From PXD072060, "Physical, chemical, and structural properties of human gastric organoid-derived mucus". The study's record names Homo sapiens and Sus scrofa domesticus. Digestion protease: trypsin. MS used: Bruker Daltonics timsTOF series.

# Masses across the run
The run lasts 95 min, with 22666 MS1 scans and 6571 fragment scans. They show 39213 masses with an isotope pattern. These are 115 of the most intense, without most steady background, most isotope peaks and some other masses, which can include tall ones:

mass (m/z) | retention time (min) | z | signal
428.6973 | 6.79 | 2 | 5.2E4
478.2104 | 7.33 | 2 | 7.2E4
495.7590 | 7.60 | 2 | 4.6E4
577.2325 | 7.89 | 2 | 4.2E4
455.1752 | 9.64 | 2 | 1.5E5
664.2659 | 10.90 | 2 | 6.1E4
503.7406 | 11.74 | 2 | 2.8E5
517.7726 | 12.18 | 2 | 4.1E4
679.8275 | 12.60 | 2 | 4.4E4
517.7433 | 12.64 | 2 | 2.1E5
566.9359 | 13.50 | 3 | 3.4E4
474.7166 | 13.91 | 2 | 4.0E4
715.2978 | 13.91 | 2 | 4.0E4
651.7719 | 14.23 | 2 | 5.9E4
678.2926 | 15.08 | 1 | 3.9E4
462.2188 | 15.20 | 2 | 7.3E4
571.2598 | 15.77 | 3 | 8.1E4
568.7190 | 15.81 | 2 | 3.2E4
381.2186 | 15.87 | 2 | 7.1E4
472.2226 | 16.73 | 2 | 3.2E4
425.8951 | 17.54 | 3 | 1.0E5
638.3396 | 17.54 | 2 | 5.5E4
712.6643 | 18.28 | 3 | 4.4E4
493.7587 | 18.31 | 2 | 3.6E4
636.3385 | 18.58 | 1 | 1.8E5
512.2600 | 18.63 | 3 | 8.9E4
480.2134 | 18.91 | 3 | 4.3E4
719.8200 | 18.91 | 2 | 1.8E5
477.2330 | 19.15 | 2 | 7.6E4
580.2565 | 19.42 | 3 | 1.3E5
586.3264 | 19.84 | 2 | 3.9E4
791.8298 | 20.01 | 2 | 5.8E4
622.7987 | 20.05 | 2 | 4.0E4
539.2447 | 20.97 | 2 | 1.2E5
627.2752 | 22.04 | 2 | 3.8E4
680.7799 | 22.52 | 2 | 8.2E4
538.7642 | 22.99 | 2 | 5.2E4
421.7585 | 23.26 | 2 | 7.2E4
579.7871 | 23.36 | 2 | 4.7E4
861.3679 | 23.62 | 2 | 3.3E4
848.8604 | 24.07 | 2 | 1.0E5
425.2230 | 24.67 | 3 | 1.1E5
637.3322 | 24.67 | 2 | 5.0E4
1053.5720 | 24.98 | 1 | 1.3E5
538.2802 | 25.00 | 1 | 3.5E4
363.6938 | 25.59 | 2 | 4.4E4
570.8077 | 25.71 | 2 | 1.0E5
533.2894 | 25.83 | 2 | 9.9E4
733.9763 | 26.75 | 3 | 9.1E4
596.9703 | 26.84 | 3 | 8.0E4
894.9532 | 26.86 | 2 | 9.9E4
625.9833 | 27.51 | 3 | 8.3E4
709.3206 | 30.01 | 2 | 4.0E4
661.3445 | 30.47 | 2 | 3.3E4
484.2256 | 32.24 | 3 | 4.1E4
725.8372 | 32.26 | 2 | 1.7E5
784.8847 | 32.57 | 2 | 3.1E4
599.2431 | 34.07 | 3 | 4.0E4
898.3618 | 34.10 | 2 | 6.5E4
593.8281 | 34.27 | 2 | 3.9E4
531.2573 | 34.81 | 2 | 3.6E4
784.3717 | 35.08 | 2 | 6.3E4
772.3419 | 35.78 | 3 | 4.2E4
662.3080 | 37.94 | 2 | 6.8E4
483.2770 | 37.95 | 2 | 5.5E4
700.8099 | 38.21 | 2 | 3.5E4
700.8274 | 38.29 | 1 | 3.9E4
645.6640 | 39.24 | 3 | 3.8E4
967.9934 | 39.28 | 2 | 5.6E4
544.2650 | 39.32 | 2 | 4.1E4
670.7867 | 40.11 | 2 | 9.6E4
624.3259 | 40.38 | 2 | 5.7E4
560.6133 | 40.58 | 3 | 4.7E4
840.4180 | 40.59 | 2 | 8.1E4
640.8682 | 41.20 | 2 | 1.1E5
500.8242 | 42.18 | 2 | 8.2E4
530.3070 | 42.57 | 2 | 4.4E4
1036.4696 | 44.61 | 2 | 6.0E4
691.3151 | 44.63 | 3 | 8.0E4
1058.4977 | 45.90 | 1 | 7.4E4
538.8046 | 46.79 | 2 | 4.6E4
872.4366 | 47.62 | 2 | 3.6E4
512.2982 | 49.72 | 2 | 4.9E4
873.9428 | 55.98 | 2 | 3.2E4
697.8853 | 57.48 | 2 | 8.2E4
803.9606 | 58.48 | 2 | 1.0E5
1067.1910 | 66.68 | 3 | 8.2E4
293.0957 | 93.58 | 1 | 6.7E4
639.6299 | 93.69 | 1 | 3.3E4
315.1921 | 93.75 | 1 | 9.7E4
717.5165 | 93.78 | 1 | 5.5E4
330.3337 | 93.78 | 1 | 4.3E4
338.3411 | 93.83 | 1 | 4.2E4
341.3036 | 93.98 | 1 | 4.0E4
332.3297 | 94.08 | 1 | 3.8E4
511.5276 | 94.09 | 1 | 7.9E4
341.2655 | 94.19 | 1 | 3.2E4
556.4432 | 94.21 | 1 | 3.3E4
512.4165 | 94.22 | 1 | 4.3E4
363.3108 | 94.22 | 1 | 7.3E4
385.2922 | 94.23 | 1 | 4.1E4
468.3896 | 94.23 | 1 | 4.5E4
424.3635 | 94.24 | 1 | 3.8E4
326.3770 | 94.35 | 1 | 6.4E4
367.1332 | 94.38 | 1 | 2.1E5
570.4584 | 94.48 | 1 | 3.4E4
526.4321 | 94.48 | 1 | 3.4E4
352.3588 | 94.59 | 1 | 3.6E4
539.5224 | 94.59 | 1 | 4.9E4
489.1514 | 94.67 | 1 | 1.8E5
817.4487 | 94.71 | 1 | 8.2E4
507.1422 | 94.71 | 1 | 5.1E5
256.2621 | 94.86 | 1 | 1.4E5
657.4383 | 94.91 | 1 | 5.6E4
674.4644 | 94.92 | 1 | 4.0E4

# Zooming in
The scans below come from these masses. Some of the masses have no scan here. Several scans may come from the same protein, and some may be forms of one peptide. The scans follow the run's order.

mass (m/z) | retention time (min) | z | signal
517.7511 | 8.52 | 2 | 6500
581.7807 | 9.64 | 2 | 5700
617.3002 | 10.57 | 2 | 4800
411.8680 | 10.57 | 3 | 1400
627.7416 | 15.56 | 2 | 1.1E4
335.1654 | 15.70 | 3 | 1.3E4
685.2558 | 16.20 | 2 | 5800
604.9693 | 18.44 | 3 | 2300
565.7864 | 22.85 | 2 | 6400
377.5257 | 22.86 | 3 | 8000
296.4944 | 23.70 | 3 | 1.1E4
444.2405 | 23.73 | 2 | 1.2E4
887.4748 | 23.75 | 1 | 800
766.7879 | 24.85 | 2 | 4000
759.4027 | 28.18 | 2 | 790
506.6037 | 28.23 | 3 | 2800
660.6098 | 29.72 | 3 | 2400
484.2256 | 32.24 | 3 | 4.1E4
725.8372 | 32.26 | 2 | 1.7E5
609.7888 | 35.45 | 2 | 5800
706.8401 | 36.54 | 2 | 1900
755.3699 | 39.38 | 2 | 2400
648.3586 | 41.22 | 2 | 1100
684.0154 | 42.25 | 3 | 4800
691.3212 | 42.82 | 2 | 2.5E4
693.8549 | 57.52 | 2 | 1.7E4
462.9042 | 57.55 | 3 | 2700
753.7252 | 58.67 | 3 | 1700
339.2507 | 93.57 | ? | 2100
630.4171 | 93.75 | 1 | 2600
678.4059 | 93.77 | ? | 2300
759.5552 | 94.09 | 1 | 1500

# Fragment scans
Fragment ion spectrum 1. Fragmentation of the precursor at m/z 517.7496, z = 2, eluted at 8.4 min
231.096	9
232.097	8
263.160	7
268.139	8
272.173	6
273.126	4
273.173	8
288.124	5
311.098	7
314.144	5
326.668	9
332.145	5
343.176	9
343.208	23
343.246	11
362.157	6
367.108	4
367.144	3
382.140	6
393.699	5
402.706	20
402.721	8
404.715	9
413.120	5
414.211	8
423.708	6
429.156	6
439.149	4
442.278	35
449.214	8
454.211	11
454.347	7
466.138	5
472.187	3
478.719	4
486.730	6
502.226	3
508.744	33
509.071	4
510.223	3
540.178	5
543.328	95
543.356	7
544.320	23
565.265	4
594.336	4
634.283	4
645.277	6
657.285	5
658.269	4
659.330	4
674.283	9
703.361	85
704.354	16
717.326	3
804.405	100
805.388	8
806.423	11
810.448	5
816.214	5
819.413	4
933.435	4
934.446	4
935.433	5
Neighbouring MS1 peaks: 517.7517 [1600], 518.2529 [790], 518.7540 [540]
What it could be:
  TETC[+57.0215]TVAPR | 0.99
From: Trefoil factor 1 (TFF1, P04155)
Peak identities: 231.096 (b2+), 263.160 (y5-H2O++), 272.173 (y2+), 332.145 (b3+), 343.176 (y6-H2O++), 343.208 (y3+), 393.699 (y7-H2O++), 402.706 (y7++), 442.278 (y4+), 508.744 (p-H2O++), 543.328 (y5+), 674.283 (b6-H2O+), 703.361 (y6+), 804.405 (y7+), 933.435 (y8+), 934.446 (y8+ 13C)

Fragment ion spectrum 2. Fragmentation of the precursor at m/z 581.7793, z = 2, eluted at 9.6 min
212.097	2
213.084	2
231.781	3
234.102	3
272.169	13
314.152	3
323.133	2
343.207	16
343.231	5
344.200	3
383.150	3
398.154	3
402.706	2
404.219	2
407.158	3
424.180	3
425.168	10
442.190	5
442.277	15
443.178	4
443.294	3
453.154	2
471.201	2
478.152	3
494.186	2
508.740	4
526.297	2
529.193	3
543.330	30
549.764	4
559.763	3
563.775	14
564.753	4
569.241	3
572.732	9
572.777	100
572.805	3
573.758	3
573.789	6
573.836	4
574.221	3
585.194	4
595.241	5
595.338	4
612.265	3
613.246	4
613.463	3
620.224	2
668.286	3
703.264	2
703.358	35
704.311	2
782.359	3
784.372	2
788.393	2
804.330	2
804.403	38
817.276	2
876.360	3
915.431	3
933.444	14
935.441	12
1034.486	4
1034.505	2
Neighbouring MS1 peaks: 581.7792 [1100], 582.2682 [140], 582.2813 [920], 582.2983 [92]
Relative to scan 1, the neutral mass is about 128.06 Da heavier. Recurring here: that scan's y2+, y3+, y4+, y5+, y6+, y7+, y7++ and y8+.
What it could be:
  QTETC[+57.0215]TVAPR | 0.99
From: Trefoil factor 1 (TFF1, P04155)
Peak identities: 213.084 (b2-NH3+), 272.169 (y2+), 343.207 (y3+), 402.706 (y7++), 442.190 (b4-H2O+), 442.277 (y4+), 443.178 (b4-NH3+), 508.740 (y9-H2O++), 526.297 (y5-NH3+), 543.330 (y5+), 572.777 (p-H2O++), 620.224 (b5+), 703.264 (b6-H2O+), 703.358 (y6+), 804.403 (y7+), 915.431 (y8-H2O+), 933.444 (y8+), 1034.486 (y9+)

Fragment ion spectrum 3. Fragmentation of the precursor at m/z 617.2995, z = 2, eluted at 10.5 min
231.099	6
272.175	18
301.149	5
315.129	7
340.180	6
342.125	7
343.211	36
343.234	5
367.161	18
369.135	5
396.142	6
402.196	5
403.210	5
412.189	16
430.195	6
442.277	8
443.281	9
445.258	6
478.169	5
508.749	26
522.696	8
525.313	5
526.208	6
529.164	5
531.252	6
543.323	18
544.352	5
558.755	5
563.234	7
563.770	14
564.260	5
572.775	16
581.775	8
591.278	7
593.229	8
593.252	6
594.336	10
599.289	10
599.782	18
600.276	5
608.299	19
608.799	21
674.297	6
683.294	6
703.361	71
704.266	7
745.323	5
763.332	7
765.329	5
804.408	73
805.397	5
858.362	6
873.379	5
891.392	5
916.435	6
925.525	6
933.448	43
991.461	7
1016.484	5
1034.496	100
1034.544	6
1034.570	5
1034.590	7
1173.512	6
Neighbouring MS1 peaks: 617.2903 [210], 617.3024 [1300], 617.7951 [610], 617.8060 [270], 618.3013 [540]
Against scan 2, this peptide measures about 71.04 Da heavier. Recurring here: that scan's y2+, y3+, y4+, y5+, y6+, y7+, y8+ and y9+.
What it could be:
  AQTETC[+57.0215]TVAPR | 0.99
From: Trefoil factor 1 (TFF1, P04155)
Peak identities: 231.099 (TE internal), 272.175 (y2+), 301.149 (b3+), 343.211 (y3+), 412.189 (b4-H2O+), 430.195 (b4+), 442.277 (y4+), 508.749 (y9-H2O++), 525.313 (y5-H2O+), 543.323 (y5+), 572.775 (y10-H2O++), 581.775 (y10++), 608.299 (p-H2O++), 608.799 (p-H2O++ 13C), 703.361 (y6+), 804.408 (y7+), 873.379 (b8-H2O+), 891.392 (b8+), 916.435 (y8-NH3+), 933.448 (y8+), 1016.484 (y9-H2O+), 1034.496 (y9+)

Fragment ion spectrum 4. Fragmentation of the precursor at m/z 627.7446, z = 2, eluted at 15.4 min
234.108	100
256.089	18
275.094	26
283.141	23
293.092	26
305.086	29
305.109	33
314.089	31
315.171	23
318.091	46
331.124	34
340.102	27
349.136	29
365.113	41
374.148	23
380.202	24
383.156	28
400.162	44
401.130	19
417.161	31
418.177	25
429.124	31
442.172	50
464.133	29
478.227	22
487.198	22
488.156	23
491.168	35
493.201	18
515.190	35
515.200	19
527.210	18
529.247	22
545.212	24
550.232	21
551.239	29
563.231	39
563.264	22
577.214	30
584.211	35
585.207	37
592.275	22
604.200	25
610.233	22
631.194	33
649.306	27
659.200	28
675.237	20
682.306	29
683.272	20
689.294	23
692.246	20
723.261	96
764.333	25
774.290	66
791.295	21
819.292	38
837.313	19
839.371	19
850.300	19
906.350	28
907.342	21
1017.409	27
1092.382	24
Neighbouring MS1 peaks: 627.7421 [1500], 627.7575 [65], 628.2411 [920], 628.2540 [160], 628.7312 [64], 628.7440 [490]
What it could be:
  GC[+57.0215]SLNC[+57.0215]VDDSQ | 0.99
From: Prostate stem cell antigen (PSCA, O43653)
Peak identities: 234.108 (y2+), 305.086 (b3+), 318.091 (DDS internal), 331.124 (y3-H2O+), 349.136 (y3+), 374.148 (NC[+57.0215]V internal), 400.162 (b4-H2O+), 417.161 (VDDS internal), 418.177 (b4+), 515.190 (b5-NH3+), 545.212 (y5-H2O+), 563.231 (y5+), 692.246 (b6+), 723.261 (y6+), 774.290 (b7-NH3+), 819.292 (y7-H2O+), 837.313 (y7+), 906.350 (b8+)

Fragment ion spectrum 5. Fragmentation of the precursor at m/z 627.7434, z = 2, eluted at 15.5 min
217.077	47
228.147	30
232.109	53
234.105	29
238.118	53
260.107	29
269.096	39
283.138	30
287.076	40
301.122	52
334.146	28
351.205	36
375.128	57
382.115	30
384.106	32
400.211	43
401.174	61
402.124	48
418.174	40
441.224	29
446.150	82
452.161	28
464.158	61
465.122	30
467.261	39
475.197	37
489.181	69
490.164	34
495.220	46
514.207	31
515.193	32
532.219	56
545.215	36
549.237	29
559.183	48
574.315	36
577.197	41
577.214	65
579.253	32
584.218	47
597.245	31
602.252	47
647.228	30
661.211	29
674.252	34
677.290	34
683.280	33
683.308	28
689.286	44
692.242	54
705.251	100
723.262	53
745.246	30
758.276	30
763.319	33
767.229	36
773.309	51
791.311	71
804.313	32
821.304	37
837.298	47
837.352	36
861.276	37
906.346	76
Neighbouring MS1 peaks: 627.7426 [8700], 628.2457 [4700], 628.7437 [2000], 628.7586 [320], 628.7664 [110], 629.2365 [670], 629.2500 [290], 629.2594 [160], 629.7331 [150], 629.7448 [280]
The same precursor as scan 4 and at about the same time. Shared peaks include that scan's b4+, b6+, b8+, y2+, y6+ and y7+.
What it could be:
  GC[+57.0215]SLNC[+57.0215]VDDSQ | 0.99
From: Prostate stem cell antigen (PSCA, O43653)
Peak identities: 217.077 (y2-NH3+), 234.105 (y2+), 287.076 (b3-H2O+), 375.128 (C[+57.0215]VD internal), 418.174 (b4+), 446.150 (y4-H2O+), 464.158 (y4+), 514.207 (b5-H2O+), 515.193 (b5-NH3+), 532.219 (b5+), 545.215 (y5-H2O+), 692.242 (b6+), 705.251 (y6-H2O+), 723.262 (y6+), 763.319 (a7+), 773.309 (b7-H2O+), 791.311 (b7+), 837.298 (y7+), 906.346 (b8+)

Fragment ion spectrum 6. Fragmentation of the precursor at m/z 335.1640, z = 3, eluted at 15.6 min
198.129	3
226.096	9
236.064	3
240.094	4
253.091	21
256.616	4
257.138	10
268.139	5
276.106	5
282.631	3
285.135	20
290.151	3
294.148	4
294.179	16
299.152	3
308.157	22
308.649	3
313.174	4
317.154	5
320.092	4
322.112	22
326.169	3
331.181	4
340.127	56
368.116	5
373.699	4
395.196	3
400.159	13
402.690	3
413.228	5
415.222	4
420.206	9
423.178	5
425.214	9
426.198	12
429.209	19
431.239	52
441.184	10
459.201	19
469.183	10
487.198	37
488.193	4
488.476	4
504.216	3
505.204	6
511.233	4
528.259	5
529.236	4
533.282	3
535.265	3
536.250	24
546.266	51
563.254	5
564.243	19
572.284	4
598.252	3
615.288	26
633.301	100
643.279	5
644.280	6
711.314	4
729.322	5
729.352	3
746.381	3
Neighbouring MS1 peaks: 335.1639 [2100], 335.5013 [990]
What it could be: none found

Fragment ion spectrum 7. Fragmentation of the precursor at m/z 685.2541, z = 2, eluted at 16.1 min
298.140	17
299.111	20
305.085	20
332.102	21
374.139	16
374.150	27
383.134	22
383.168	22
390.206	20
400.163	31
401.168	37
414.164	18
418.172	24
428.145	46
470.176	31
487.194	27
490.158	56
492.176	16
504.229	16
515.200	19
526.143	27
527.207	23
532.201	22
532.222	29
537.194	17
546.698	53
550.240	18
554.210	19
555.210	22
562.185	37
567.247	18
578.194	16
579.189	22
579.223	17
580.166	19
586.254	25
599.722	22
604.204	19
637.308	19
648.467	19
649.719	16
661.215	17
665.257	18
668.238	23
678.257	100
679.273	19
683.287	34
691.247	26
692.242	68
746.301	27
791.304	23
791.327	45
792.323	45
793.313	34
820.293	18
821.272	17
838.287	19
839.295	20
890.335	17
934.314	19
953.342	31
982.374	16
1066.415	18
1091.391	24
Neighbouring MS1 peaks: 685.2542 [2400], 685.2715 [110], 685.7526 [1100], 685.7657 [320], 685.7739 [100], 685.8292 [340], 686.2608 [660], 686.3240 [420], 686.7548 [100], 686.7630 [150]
Against scan 4, this peptide measures about 115.02 Da heavier. Shared peaks include that scan's b4+ and b6+. Moved by the same mass: that scan's y5+ to 678.257 (y6+ here), y6+ to 838.287 (y7+ here).
What it could be:
  GC[+57.0215]SLNC[+57.0215]VDDSQD | 0.50
From: Prostate stem cell antigen (PSCA, O43653), if the peptide is right
Peak identities: 374.150 (NC[+57.0215]V internal), 400.163 (b4-H2O+), 418.172 (b4+), 490.158 (C[+57.0215]VDD internal), 515.200 (b5-NH3+), 532.222 (b5+), 579.189 (y5+), 678.257 (y6+), 692.242 (b6+), 791.327 (b7+), 792.323 (b7+ 13C), 820.293 (y7-H2O+), 821.272 (y7-NH3+), 838.287 (y7+), 839.295 (y7+ 13C), 934.314 (y8-H2O+), 1091.391 (b10-NH3+)

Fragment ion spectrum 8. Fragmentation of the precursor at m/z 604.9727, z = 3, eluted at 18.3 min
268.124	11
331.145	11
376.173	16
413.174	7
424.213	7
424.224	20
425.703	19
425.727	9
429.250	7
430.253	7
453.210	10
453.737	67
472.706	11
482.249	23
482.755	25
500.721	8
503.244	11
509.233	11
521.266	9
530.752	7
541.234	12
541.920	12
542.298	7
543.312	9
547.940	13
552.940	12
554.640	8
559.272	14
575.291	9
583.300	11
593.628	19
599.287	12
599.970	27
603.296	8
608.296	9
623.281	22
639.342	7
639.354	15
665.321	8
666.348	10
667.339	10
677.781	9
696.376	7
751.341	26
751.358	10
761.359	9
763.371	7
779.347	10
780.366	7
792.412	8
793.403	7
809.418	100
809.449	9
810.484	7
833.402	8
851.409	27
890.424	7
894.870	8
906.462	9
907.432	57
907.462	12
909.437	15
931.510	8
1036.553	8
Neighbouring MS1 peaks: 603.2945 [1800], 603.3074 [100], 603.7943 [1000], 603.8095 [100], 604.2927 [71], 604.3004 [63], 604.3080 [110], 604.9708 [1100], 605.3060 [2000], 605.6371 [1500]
What it could be:
  VGPP[+15.9949]GPSGNAGPP[+15.9949]GPP[+15.9949]GPAGK | 0.65
From: Collagen alpha-1(I) chain (COL1A1, P02452), if the peptide is right
Peak identities: 424.224 (b5+), 429.250 (y5+), 453.737 (y10++), 482.249 (y11++), 482.755 (y11++ 13C), 509.233 (PP[+15.9949]GPSG internal), 521.266 (b6+), 542.298 (y6+), 552.940 (y19+++), 599.287 (p-NH3+++), 603.296 (y14++), 608.296 (b7+), 639.342 (y7+), 665.321 (b8+), 696.376 (y8+), 761.359 (b9-H2O+), 780.366 (y18++), 809.418 (y9+), 906.462 (y10+), 907.432 (b11+)

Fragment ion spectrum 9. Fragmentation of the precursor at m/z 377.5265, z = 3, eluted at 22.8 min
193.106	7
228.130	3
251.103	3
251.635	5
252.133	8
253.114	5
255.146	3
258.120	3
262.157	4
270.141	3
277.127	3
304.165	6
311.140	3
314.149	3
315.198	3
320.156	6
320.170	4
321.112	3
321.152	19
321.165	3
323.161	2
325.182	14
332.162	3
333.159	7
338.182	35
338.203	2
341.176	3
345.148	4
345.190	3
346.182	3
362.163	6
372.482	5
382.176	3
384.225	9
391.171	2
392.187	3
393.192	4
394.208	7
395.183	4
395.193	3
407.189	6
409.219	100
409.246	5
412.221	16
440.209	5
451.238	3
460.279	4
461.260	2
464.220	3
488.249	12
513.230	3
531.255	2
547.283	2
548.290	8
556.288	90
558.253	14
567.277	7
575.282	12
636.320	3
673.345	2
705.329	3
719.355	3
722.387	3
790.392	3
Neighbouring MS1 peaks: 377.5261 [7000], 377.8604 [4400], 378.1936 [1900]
What it could be:
  DKPAYFAYR | 0.99
From: Annexin A10 (ANXA10, Q9UJ72)
Peak identities: 311.140 (YF internal), 320.170 (y2-H2O+), 321.152 (y2-NH3+), 332.162 (PAY internal), 338.182 (y2+), 341.176 (b3+), 382.176 (AYF internal), 384.225 (a4+), 392.187 (y3-NH3+), 394.208 (b4-H2O+), 395.193 (b4-NH3+), 409.219 (y3+), 412.221 (b4+), 556.288 (y4+), 558.253 (b5-NH3+), 575.282 (b5+), 705.329 (b6-NH3+), 719.355 (y5+), 790.392 (y6+)

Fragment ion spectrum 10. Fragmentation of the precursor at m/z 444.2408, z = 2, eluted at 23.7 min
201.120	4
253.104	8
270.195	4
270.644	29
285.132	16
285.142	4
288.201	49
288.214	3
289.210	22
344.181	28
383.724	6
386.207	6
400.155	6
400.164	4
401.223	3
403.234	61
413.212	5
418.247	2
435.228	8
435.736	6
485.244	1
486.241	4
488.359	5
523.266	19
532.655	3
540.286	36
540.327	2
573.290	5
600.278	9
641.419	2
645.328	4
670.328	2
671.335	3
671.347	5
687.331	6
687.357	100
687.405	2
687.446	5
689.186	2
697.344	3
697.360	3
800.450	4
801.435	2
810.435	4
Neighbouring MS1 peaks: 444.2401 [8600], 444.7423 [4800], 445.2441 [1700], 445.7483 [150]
What it could be:
  SLFHDIR | 0.98
From: Annexin A10 (ANXA10, Q9UJ72)
Peak identities: 201.120 (b2+), 270.644 (y4++), 285.132 (FH internal), 288.201 (y2+), 344.181 (y5++), 386.207 (y3-NH3+), 403.234 (y3+), 435.228 (p-H2O++), 435.736 (p-NH3++), 485.244 (b4+), 523.266 (y4-NH3+), 540.286 (y4+), 600.278 (b5+), 670.328 (y5-NH3+), 687.357 (y5+), 800.450 (y6+)

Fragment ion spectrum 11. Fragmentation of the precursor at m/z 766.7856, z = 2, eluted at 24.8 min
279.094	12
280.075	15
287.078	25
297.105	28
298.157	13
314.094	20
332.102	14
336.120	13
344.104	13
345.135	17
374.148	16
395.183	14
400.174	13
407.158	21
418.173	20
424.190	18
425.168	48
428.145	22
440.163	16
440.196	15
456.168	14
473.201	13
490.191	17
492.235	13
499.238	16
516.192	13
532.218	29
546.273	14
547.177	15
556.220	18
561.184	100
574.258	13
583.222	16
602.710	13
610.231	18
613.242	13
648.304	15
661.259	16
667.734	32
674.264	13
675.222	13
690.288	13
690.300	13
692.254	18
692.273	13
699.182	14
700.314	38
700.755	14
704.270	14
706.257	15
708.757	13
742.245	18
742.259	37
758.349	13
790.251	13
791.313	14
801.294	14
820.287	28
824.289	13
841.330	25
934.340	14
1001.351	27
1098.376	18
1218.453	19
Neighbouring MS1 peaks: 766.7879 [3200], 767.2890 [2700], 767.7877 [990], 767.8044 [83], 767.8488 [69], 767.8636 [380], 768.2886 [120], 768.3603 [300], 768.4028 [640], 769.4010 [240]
Relative to scan 4, the neutral mass is about 278.08 Da heavier. Shared peaks include that scan's b4+ and b6+. Moved by the same mass: scan 4's y5+ to 841.330 (y7+ here), y6+ to 1001.351 (y8+ here).
What it could be:
  GC[+57.0215]SLNC[+57.0215]VDDSQDY | 0.99
From: Prostate stem cell antigen (PSCA, O43653)
Peak identities: 279.094 (y2-H2O+), 287.078 (b3-H2O+), 297.105 (y2+), 374.148 (NC[+57.0215]V internal), 407.158 (y3-H2O+), 418.173 (b4+), 425.168 (y3+), 532.218 (b5+), 675.222 (b6-NH3+), 692.254 (b6+), 742.259 (y6+), 791.313 (b7+), 824.289 (y7-NH3+), 841.330 (y7+), 1001.351 (y8+), 1098.376 (y9-NH3+), 1218.453 (b11-H2O+)

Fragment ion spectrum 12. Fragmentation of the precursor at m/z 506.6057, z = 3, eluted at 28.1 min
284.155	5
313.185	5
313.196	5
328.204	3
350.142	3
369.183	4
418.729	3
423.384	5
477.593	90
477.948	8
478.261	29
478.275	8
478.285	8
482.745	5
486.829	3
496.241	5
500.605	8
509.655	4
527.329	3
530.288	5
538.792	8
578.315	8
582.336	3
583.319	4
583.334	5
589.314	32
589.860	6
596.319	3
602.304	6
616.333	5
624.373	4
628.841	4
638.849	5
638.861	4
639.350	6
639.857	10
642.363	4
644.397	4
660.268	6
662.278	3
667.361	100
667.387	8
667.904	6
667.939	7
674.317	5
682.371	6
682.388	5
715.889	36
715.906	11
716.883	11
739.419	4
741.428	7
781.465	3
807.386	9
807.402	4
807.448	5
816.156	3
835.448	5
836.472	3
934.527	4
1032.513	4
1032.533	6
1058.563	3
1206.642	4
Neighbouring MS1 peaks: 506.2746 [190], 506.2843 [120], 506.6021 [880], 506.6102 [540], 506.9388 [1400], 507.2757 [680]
What it could be:
  SPGVTLRPDVYGEK | 0.99
From: Potassium-transporting ATPase subunit beta (ATP4B, P51164)
Peak identities: 477.593 (y13+++), 496.241 (y4+), 500.605 (p-H2O+++), 538.792 (y9++), 589.314 (y10++), 638.849 (y11++), 639.350 (y11++ 13C), 667.361 (y12++), 715.889 (y13++), 807.386 (y7+), 1058.563 (y9-H2O+)

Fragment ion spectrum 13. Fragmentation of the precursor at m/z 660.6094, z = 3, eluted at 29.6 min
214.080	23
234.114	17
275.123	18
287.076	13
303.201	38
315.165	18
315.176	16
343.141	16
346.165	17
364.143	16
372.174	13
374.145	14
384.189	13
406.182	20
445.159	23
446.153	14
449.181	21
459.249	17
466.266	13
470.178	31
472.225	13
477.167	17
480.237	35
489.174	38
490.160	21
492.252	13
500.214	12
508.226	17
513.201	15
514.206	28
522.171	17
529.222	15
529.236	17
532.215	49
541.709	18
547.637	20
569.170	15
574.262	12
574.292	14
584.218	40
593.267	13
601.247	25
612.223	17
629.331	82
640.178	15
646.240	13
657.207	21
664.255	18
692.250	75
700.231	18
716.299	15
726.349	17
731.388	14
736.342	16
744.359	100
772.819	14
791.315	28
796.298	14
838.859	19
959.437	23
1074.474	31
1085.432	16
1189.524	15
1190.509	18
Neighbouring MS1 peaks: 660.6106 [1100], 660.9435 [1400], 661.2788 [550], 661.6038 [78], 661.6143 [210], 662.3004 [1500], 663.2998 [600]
Compared with scan 11, this peptide measures about 447.25 Da heavier. Recurring here: scan 11's b5+, b6+ and b7+. Moved by the same mass: scan 11's y2+ to 744.359 (y6+ here), y6+ to 1189.524 (y10+ here).
What it could be:
  GC[+57.0215]SLNC[+57.0215]VDDSQDYYVGK | 0.99
From: Prostate stem cell antigen (PSCA, O43653)
Peak identities: 287.076 (b3-H2O+), 303.201 (y3+), 315.165 (y5++), 446.153 (DDSQ internal), 466.266 (y4+), 489.174 (NC[+57.0215]VD internal), 490.160 (C[+57.0215]VDD internal), 514.206 (b5-H2O+), 529.222 (y9-NH3++), 532.215 (b5+), 629.331 (y5+), 664.255 (a6+), 692.250 (b6+), 716.299 (y12-NH3++), 726.349 (y6-H2O+), 744.359 (y6+), 772.819 (y13-H2O++), 791.315 (b7+), 959.437 (y8+), 1074.474 (y9+), 1189.524 (y10+)

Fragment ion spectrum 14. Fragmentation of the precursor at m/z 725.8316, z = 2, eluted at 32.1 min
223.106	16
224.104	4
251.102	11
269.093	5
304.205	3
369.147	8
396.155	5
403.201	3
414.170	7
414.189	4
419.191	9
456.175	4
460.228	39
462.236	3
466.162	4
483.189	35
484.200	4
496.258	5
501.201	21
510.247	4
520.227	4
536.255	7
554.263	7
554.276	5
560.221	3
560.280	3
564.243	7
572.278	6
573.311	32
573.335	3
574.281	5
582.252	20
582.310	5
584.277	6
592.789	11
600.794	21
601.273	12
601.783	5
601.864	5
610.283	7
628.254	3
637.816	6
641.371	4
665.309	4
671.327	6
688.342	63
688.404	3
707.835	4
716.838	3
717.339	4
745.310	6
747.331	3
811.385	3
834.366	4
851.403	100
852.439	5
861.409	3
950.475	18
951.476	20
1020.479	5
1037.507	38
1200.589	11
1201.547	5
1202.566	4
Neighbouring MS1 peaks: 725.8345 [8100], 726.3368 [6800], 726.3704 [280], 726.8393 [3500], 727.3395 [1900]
What it could be:
  SYYSVYDLGNNR | 0.99
From: Gastricsin (PGC, P20142)
Peak identities: 223.106 (a2+), 251.102 (b2+), 396.155 (b3-H2O+), 403.201 (y3+), 414.170 (b3+), 460.228 (y4+), 483.189 (b4-H2O+), 501.201 (b4+), 510.247 (y9-H2O++), 573.311 (y5+), 582.252 (b5-H2O+), 600.794 (y10++), 688.342 (y6+), 716.838 (p-H2O++), 717.339 (p-H2O++ 13C), 834.366 (y7-NH3+), 851.403 (y7+), 950.475 (y8+), 951.476 (y8+ 13C), 1020.479 (y9-NH3+), 1037.507 (y9+), 1200.589 (y10+)

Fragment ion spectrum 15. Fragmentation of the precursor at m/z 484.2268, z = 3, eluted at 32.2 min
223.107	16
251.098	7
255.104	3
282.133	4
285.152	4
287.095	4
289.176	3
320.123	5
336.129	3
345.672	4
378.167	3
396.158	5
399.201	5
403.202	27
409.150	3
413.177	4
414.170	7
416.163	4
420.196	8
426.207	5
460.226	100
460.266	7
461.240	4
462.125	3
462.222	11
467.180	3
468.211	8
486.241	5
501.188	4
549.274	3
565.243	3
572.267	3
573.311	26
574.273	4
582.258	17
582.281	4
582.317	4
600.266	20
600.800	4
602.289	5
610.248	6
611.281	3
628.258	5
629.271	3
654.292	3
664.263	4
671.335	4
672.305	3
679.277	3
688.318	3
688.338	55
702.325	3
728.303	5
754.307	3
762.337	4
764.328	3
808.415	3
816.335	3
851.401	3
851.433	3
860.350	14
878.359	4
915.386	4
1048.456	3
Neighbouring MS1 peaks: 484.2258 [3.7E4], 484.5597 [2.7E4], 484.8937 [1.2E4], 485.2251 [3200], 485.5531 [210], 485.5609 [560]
Same neutral mass as scan 14, in a different charge state and at about the same time. Shared peaks include that scan's b2+, b3+, b4+, y3+, y4+, y5+, y6+ and y7+.
What it could be:
  SYYSVYDLGNNR | 0.99
From: Gastricsin (PGC, P20142)
Peak identities: 223.107 (a2+), 251.098 (b2+), 378.167 (VYD internal), 396.158 (b3-H2O+), 399.201 (LGNN internal), 403.202 (y3+), 414.170 (b3+), 426.207 (y7++), 460.226 (y4+), 501.188 (b4+), 572.267 (a5+), 573.311 (y5+), 582.258 (b5-H2O+), 600.266 (b5+), 688.338 (y6+), 851.401 (y7+), 860.350 (b7-H2O+), 878.359 (b7+), 1048.456 (b9+)

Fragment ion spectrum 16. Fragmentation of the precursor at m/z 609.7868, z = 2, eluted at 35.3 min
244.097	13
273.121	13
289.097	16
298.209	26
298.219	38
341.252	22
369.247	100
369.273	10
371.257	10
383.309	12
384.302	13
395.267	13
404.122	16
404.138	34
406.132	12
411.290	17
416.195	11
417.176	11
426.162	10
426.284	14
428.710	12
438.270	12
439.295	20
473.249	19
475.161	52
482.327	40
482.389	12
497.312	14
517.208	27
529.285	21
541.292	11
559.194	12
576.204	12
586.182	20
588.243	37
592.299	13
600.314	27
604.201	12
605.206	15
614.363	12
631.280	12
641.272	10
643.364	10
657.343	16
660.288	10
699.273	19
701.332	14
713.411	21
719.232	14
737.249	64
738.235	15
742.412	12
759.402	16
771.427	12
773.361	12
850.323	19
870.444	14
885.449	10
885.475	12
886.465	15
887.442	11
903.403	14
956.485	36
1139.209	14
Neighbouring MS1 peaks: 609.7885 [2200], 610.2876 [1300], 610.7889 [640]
What it could be:
  ALLAIC[+57.0215]AGDAED | 0.99
From: Annexin A10 (ANXA10, Q9UJ72)
Peak identities: 289.097 (C[+57.0215]AG internal), 298.209 (b3+), 341.252 (a4+), 369.247 (b4+), 404.122 (C[+57.0215]AGD internal), 416.195 (AIC[+57.0215]A internal), 482.327 (b5+), 559.194 (y6-H2O+), 713.411 (b7+), 719.232 (y7-H2O+), 737.249 (y7+), 850.323 (y8+), 885.449 (b9+), 956.485 (b10+)

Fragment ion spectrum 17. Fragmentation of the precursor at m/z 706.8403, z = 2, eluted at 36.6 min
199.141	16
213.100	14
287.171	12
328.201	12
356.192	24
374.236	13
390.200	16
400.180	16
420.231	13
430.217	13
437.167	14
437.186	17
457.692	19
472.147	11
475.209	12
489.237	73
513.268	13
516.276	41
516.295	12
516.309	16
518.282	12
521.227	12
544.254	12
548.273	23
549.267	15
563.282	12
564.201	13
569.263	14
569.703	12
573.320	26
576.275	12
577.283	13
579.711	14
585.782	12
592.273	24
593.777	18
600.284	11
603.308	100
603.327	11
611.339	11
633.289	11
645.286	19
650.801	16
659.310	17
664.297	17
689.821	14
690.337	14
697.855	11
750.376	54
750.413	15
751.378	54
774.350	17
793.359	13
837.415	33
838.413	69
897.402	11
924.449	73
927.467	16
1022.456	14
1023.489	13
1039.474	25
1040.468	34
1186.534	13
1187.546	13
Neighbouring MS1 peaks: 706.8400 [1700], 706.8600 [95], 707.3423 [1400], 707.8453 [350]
What it could be: unidentified

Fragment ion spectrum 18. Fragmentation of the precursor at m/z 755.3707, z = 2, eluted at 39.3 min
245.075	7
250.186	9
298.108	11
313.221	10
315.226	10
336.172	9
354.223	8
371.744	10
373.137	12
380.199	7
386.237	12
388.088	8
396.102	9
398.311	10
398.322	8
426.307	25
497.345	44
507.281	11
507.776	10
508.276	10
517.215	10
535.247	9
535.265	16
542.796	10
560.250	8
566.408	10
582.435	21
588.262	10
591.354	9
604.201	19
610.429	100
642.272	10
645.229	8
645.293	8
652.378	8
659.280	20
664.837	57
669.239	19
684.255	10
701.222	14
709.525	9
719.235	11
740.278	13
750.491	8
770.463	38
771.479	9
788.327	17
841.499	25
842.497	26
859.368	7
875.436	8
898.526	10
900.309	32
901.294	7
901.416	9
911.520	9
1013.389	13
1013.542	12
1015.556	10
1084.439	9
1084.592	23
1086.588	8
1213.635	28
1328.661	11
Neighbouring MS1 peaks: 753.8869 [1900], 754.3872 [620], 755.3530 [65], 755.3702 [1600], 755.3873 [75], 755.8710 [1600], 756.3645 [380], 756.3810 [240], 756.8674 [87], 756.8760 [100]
What it could be:
  KALLAIC[+57.0215]AGDAEDY | 0.99
From: Annexin A10 (ANXA10, Q9UJ72)
Peak identities: 313.221 (b3+), 373.137 (GDAE internal), 426.307 (b4+), 497.345 (b5+), 507.281 (b10++), 542.796 (b11++), 582.435 (a6+), 610.429 (b6+), 664.837 (b13++), 669.239 (y6+), 740.278 (y7+), 770.463 (b7+), 841.499 (b8+), 842.497 (b8+ 13C), 898.526 (b9+), 900.309 (y8+), 1013.389 (y9+), 1013.542 (b10+), 1084.439 (y10+), 1084.592 (b11+), 1213.635 (b12+), 1328.661 (b13+)

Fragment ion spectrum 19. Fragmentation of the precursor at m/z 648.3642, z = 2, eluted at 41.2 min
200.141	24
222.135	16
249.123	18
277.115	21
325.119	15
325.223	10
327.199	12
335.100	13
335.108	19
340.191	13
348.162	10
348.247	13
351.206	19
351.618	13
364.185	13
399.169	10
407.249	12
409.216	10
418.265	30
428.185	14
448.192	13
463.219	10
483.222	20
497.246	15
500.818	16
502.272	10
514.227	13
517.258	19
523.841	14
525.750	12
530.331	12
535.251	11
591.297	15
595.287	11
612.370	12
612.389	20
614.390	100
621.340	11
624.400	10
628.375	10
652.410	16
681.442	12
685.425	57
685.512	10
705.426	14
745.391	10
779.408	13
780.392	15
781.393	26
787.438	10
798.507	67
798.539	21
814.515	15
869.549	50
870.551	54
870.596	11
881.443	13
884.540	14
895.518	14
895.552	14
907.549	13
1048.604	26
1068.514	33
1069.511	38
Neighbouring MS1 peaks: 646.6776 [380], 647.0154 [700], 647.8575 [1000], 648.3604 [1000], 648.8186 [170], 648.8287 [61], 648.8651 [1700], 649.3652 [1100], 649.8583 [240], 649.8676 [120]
What it could be: unassigned

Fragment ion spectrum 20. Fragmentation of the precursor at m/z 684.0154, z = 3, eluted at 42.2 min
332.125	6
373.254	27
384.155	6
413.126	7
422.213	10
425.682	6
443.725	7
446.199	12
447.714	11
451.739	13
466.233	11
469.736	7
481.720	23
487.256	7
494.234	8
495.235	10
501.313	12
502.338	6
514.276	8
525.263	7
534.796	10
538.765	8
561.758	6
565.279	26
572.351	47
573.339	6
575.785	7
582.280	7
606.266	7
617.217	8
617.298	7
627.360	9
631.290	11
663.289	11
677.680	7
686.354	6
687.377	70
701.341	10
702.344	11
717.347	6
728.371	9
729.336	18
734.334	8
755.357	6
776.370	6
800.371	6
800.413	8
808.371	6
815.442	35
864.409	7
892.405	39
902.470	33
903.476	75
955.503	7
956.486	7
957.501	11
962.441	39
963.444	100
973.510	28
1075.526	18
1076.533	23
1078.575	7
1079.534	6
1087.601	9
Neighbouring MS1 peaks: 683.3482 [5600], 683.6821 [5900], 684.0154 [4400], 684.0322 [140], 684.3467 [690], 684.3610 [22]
What it could be: no peptide assigned

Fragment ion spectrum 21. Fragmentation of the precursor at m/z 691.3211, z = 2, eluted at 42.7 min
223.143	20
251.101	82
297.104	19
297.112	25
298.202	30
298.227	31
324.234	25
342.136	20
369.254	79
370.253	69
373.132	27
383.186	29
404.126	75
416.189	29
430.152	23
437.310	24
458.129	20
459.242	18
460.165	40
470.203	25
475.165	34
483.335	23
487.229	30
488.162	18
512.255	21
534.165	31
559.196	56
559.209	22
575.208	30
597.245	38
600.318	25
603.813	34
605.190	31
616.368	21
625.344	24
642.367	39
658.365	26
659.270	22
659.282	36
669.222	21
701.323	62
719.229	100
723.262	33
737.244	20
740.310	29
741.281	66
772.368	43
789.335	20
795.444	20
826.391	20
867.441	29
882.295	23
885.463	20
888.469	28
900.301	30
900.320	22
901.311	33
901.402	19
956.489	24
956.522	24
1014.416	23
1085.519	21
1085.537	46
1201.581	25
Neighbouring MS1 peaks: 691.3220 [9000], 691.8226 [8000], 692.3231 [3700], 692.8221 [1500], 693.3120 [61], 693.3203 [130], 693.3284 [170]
Compared with scan 18, this peptide measures about 128.10 Da lighter. The peaks in common include that scan's y8+. Moved by the same mass: scan 18's b5+ to 369.254 (b4+ here), b7+ to 642.367 (b6+ here), b10+ to 885.463 (b9+ here), b11+ to 956.489 (b10+ here), b12+ to 1085.537 (b11+ here).
What it could be:
  ALLAIC[+57.0215]AGDAEDY | 0.90
From: Annexin A10 (ANXA10, Q9UJ72)
Peak identities: 297.104 (y2+), 369.254 (b4+), 642.367 (b6+), 867.441 (b9-H2O+), 882.295 (y8-H2O+), 885.463 (b9+), 900.301 (y8+), 901.311 (y8+ 13C), 956.489 (b10+), 1085.537 (b11+)

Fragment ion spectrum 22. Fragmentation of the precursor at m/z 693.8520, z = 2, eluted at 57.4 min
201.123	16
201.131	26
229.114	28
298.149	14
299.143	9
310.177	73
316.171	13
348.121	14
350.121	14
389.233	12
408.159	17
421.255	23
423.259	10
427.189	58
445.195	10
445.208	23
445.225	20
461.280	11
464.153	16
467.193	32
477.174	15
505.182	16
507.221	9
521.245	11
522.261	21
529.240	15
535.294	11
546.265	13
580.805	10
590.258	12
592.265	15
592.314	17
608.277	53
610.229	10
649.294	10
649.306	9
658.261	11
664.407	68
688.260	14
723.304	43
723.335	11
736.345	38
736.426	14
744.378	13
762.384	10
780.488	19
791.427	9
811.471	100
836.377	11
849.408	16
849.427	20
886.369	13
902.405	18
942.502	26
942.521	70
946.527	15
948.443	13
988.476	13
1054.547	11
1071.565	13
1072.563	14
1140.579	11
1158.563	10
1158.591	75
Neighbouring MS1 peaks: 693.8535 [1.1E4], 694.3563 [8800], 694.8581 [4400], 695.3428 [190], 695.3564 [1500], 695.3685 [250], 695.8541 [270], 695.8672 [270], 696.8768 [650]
What it could be:
  DISEMFLQIYK | 0.99
From: Mucin-1 (MUC1, P15941)
Peak identities: 201.123 (a2+), 229.114 (b2+), 310.177 (y2+), 348.121 (SEM internal), 408.159 (EMF internal), 423.259 (y3+), 427.189 (b4-H2O+), 445.195 (b4+), 521.245 (EMFL internal), 664.407 (y5+), 723.304 (b6+), 811.471 (y6+), 836.377 (b7+), 942.502 (y7+), 1054.547 (y8-NH3+), 1071.565 (y8+), 1072.563 (y8+ 13C), 1140.579 (y9-H2O+), 1158.591 (y9+)

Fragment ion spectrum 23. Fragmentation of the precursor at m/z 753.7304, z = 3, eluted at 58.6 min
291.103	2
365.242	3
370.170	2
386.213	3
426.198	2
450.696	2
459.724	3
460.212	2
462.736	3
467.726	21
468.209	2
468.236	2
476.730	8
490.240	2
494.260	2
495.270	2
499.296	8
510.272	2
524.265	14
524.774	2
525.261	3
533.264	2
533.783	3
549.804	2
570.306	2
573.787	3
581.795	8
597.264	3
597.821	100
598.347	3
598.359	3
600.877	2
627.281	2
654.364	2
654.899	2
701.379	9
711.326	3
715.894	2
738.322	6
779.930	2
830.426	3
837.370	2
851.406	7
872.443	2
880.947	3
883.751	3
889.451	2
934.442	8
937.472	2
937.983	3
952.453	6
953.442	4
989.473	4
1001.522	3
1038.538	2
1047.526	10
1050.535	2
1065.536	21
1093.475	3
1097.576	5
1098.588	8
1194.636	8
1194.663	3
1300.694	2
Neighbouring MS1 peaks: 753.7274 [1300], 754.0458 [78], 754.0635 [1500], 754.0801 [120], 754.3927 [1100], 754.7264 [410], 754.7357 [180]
What it could be:
  NNGHSVQLTLPPGLEMALGPGR via the M+1 peak | 0.90
From: Carbonic anhydrase 9 (CA9, Q16790)
Peak identities: 386.213 (y4+), 467.726 (b9-NH3++), 494.260 (PPGLE internal), 499.296 (y5+), 524.265 (b10-NH3++), 597.821 (y12++), 654.364 (y13++), 701.379 (y7+), 830.426 (y8+), 934.442 (b9-NH3+), 1047.526 (b10-NH3+), 1097.576 (y11+), 1098.588 (y11+ 13C), 1194.636 (y12+)

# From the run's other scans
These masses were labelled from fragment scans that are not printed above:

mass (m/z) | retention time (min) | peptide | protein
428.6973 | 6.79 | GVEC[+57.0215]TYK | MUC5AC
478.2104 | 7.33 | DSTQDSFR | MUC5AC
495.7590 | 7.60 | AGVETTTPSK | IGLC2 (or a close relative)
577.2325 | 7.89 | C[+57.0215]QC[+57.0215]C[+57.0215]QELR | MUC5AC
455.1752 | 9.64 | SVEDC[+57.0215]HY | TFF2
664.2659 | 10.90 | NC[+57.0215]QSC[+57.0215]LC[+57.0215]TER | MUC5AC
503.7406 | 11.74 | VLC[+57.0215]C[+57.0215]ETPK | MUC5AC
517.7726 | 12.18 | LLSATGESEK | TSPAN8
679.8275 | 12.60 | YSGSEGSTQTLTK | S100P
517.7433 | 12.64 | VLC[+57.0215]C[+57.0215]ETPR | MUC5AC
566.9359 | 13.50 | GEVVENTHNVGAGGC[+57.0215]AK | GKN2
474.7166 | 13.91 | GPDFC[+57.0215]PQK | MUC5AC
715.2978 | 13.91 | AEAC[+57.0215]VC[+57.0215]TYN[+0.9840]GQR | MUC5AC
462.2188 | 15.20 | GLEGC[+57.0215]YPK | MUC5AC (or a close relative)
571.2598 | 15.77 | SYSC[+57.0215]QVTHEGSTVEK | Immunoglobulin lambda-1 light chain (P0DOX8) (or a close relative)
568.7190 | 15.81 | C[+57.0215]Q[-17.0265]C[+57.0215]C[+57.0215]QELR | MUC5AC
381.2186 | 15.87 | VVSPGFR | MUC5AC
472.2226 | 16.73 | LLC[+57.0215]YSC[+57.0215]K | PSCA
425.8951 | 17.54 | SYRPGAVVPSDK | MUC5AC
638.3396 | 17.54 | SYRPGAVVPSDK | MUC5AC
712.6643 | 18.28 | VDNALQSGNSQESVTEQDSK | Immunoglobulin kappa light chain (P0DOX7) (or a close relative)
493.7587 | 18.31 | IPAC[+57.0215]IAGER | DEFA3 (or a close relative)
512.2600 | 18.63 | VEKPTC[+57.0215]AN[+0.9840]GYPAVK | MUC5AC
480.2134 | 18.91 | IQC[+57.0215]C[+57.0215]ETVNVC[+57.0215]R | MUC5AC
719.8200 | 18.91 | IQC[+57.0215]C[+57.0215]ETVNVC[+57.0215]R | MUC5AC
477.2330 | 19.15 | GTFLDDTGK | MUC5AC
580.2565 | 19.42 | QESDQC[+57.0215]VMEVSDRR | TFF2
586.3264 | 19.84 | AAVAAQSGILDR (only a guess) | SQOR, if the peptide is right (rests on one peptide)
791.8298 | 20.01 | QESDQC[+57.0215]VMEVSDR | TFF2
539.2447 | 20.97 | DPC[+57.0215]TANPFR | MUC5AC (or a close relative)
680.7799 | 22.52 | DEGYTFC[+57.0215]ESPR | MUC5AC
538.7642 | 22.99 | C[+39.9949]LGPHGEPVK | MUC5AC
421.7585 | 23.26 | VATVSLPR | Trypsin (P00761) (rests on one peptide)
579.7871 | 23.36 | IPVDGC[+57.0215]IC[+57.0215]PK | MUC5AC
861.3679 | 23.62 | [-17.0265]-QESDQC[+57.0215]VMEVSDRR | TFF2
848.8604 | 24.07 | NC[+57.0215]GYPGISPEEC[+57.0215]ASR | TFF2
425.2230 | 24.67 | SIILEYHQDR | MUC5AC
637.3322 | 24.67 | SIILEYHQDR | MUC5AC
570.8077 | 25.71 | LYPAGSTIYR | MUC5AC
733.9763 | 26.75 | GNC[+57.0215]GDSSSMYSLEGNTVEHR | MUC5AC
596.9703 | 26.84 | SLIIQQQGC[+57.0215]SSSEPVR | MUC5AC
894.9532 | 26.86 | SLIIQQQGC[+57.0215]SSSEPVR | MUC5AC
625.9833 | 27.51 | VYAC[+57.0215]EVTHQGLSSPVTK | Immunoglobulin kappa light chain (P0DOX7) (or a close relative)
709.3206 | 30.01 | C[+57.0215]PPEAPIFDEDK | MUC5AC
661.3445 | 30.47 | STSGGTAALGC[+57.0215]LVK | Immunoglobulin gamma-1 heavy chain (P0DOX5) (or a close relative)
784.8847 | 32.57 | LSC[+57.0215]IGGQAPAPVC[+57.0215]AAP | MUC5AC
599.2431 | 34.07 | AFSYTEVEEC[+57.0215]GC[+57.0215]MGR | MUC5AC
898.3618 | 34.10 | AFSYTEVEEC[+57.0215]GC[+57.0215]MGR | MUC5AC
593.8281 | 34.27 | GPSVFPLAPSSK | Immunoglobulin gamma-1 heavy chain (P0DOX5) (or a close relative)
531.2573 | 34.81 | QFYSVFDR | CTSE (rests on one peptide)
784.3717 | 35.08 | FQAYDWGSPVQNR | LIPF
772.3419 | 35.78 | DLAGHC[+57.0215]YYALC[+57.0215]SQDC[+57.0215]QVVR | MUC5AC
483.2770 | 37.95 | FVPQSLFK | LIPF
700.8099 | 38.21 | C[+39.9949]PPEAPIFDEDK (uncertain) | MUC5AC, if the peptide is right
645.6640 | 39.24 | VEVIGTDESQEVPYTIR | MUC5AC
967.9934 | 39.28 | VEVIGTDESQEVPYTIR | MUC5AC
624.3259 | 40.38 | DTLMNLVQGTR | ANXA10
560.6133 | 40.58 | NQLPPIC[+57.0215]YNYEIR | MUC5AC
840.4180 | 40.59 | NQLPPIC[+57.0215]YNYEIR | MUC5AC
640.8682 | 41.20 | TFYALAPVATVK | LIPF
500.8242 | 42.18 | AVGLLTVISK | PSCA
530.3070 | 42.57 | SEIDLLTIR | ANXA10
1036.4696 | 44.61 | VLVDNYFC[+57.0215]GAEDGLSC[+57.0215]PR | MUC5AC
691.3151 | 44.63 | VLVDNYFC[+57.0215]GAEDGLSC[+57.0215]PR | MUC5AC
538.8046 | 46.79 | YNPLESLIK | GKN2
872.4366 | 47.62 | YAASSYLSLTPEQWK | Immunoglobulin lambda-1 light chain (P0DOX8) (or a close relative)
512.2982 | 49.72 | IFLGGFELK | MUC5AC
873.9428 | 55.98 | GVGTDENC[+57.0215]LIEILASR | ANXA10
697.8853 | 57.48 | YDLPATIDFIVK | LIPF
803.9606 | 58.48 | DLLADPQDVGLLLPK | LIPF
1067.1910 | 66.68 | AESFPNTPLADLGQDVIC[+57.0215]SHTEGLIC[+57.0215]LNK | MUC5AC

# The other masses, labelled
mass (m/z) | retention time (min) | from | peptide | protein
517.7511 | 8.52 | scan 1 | TETC[+57.0215]TVAPR | TFF1
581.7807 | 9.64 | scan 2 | QTETC[+57.0215]TVAPR | TFF1
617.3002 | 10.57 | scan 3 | AQTETC[+57.0215]TVAPR | TFF1
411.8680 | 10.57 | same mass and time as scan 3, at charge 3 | AQTETC[+57.0215]TVAPR | TFF1
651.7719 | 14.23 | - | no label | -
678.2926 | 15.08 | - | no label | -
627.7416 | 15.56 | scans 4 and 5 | GC[+57.0215]SLNC[+57.0215]VDDSQ | PSCA
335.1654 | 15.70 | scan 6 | no label | -
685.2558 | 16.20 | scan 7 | GC[+57.0215]SLNC[+57.0215]VDDSQD (uncertain) | PSCA, if the peptide is right
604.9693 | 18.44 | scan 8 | VGPP[+15.9949]GPSGNAGPP[+15.9949]GPP[+15.9949]GPAGK (uncertain) | COL1A1, if the peptide is right
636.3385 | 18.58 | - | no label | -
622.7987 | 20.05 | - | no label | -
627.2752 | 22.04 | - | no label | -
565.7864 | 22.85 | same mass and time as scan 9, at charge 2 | DKPAYFAYR | ANXA10
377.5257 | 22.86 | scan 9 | DKPAYFAYR | ANXA10
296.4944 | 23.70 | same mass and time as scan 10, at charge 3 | SLFHDIR | ANXA10
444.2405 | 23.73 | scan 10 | SLFHDIR | ANXA10
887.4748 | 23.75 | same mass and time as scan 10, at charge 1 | SLFHDIR | ANXA10
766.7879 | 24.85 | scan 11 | GC[+57.0215]SLNC[+57.0215]VDDSQDY | PSCA
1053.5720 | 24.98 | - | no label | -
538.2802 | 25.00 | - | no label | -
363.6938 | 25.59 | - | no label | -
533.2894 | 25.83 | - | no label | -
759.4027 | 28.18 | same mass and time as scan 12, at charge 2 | SPGVTLRPDVYGEK | ATP4B
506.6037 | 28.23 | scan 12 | SPGVTLRPDVYGEK | ATP4B
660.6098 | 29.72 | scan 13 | GC[+57.0215]SLNC[+57.0215]VDDSQDYYVGK | PSCA
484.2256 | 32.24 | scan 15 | SYYSVYDLGNNR | PGC
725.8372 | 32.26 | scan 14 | SYYSVYDLGNNR | PGC
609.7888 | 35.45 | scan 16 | ALLAIC[+57.0215]AGDAED | ANXA10
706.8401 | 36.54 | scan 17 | no label | -
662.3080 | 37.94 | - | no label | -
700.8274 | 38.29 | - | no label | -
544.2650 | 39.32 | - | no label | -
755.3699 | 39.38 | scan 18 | KALLAIC[+57.0215]AGDAEDY | ANXA10
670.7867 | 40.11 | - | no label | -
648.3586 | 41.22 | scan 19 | no label | -
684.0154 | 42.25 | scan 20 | no label | -
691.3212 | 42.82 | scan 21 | ALLAIC[+57.0215]AGDAEDY | ANXA10
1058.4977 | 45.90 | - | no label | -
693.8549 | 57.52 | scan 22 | DISEMFLQIYK | MUC1
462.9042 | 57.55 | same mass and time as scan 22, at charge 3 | DISEMFLQIYK | MUC1
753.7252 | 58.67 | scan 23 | NNGHSVQLTLPPGLEMALGPGR via the M+1 peak | CA9
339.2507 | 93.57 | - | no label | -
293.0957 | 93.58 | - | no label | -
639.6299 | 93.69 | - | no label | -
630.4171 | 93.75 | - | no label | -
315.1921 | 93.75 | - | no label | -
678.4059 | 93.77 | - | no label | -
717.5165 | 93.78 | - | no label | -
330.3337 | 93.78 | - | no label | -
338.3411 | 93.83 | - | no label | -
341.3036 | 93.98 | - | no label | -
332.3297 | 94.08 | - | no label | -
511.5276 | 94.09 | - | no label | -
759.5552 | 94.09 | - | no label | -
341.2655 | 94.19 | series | probably an ethoxylated polymer, in a series 44.026 Da apart in neutral mass | -
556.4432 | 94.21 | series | probably an ethoxylated polymer, in a series 44.026 Da apart in neutral mass | -
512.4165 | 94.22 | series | probably an ethoxylated polymer, in a series 44.026 Da apart in neutral mass | -
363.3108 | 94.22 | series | probably an ethoxylated polymer, in a series 44.026 Da apart in neutral mass | -
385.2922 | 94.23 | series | probably an ethoxylated polymer, in a series 44.026 Da apart in neutral mass | -
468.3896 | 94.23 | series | probably an ethoxylated polymer, in a series 44.026 Da apart in neutral mass | -
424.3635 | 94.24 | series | probably an ethoxylated polymer, in a series 44.026 Da apart in neutral mass | -
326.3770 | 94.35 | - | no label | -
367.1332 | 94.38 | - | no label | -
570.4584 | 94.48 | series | probably an ethoxylated polymer, in a series 44.026 Da apart in neutral mass | -
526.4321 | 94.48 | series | probably an ethoxylated polymer, in a series 44.026 Da apart in neutral mass | -
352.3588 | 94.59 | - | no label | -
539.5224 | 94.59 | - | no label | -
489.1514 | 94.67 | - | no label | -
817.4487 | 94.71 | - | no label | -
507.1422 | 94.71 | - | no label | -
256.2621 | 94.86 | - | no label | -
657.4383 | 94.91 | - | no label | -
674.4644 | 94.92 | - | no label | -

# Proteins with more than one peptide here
- Scans 1, 2 and 3: 3 peptides of Trefoil factor 1 (TFF1, P04155). These scans cover residues 26-36 of its 84 residues.
- Scans 4, 5, 11 and 13: 3 peptides of Prostate stem cell antigen (PSCA, O43653). These scans cover residues 56-72 of its 114 residues. Scan 7 may belong here too.
- Scans 9, 10, 16, 18 and 21: 5 peptides of Annexin A10 (ANXA10, Q9UJ72). These scans cover residues 247-255, 296-302 and 311-324 of its 324 residues.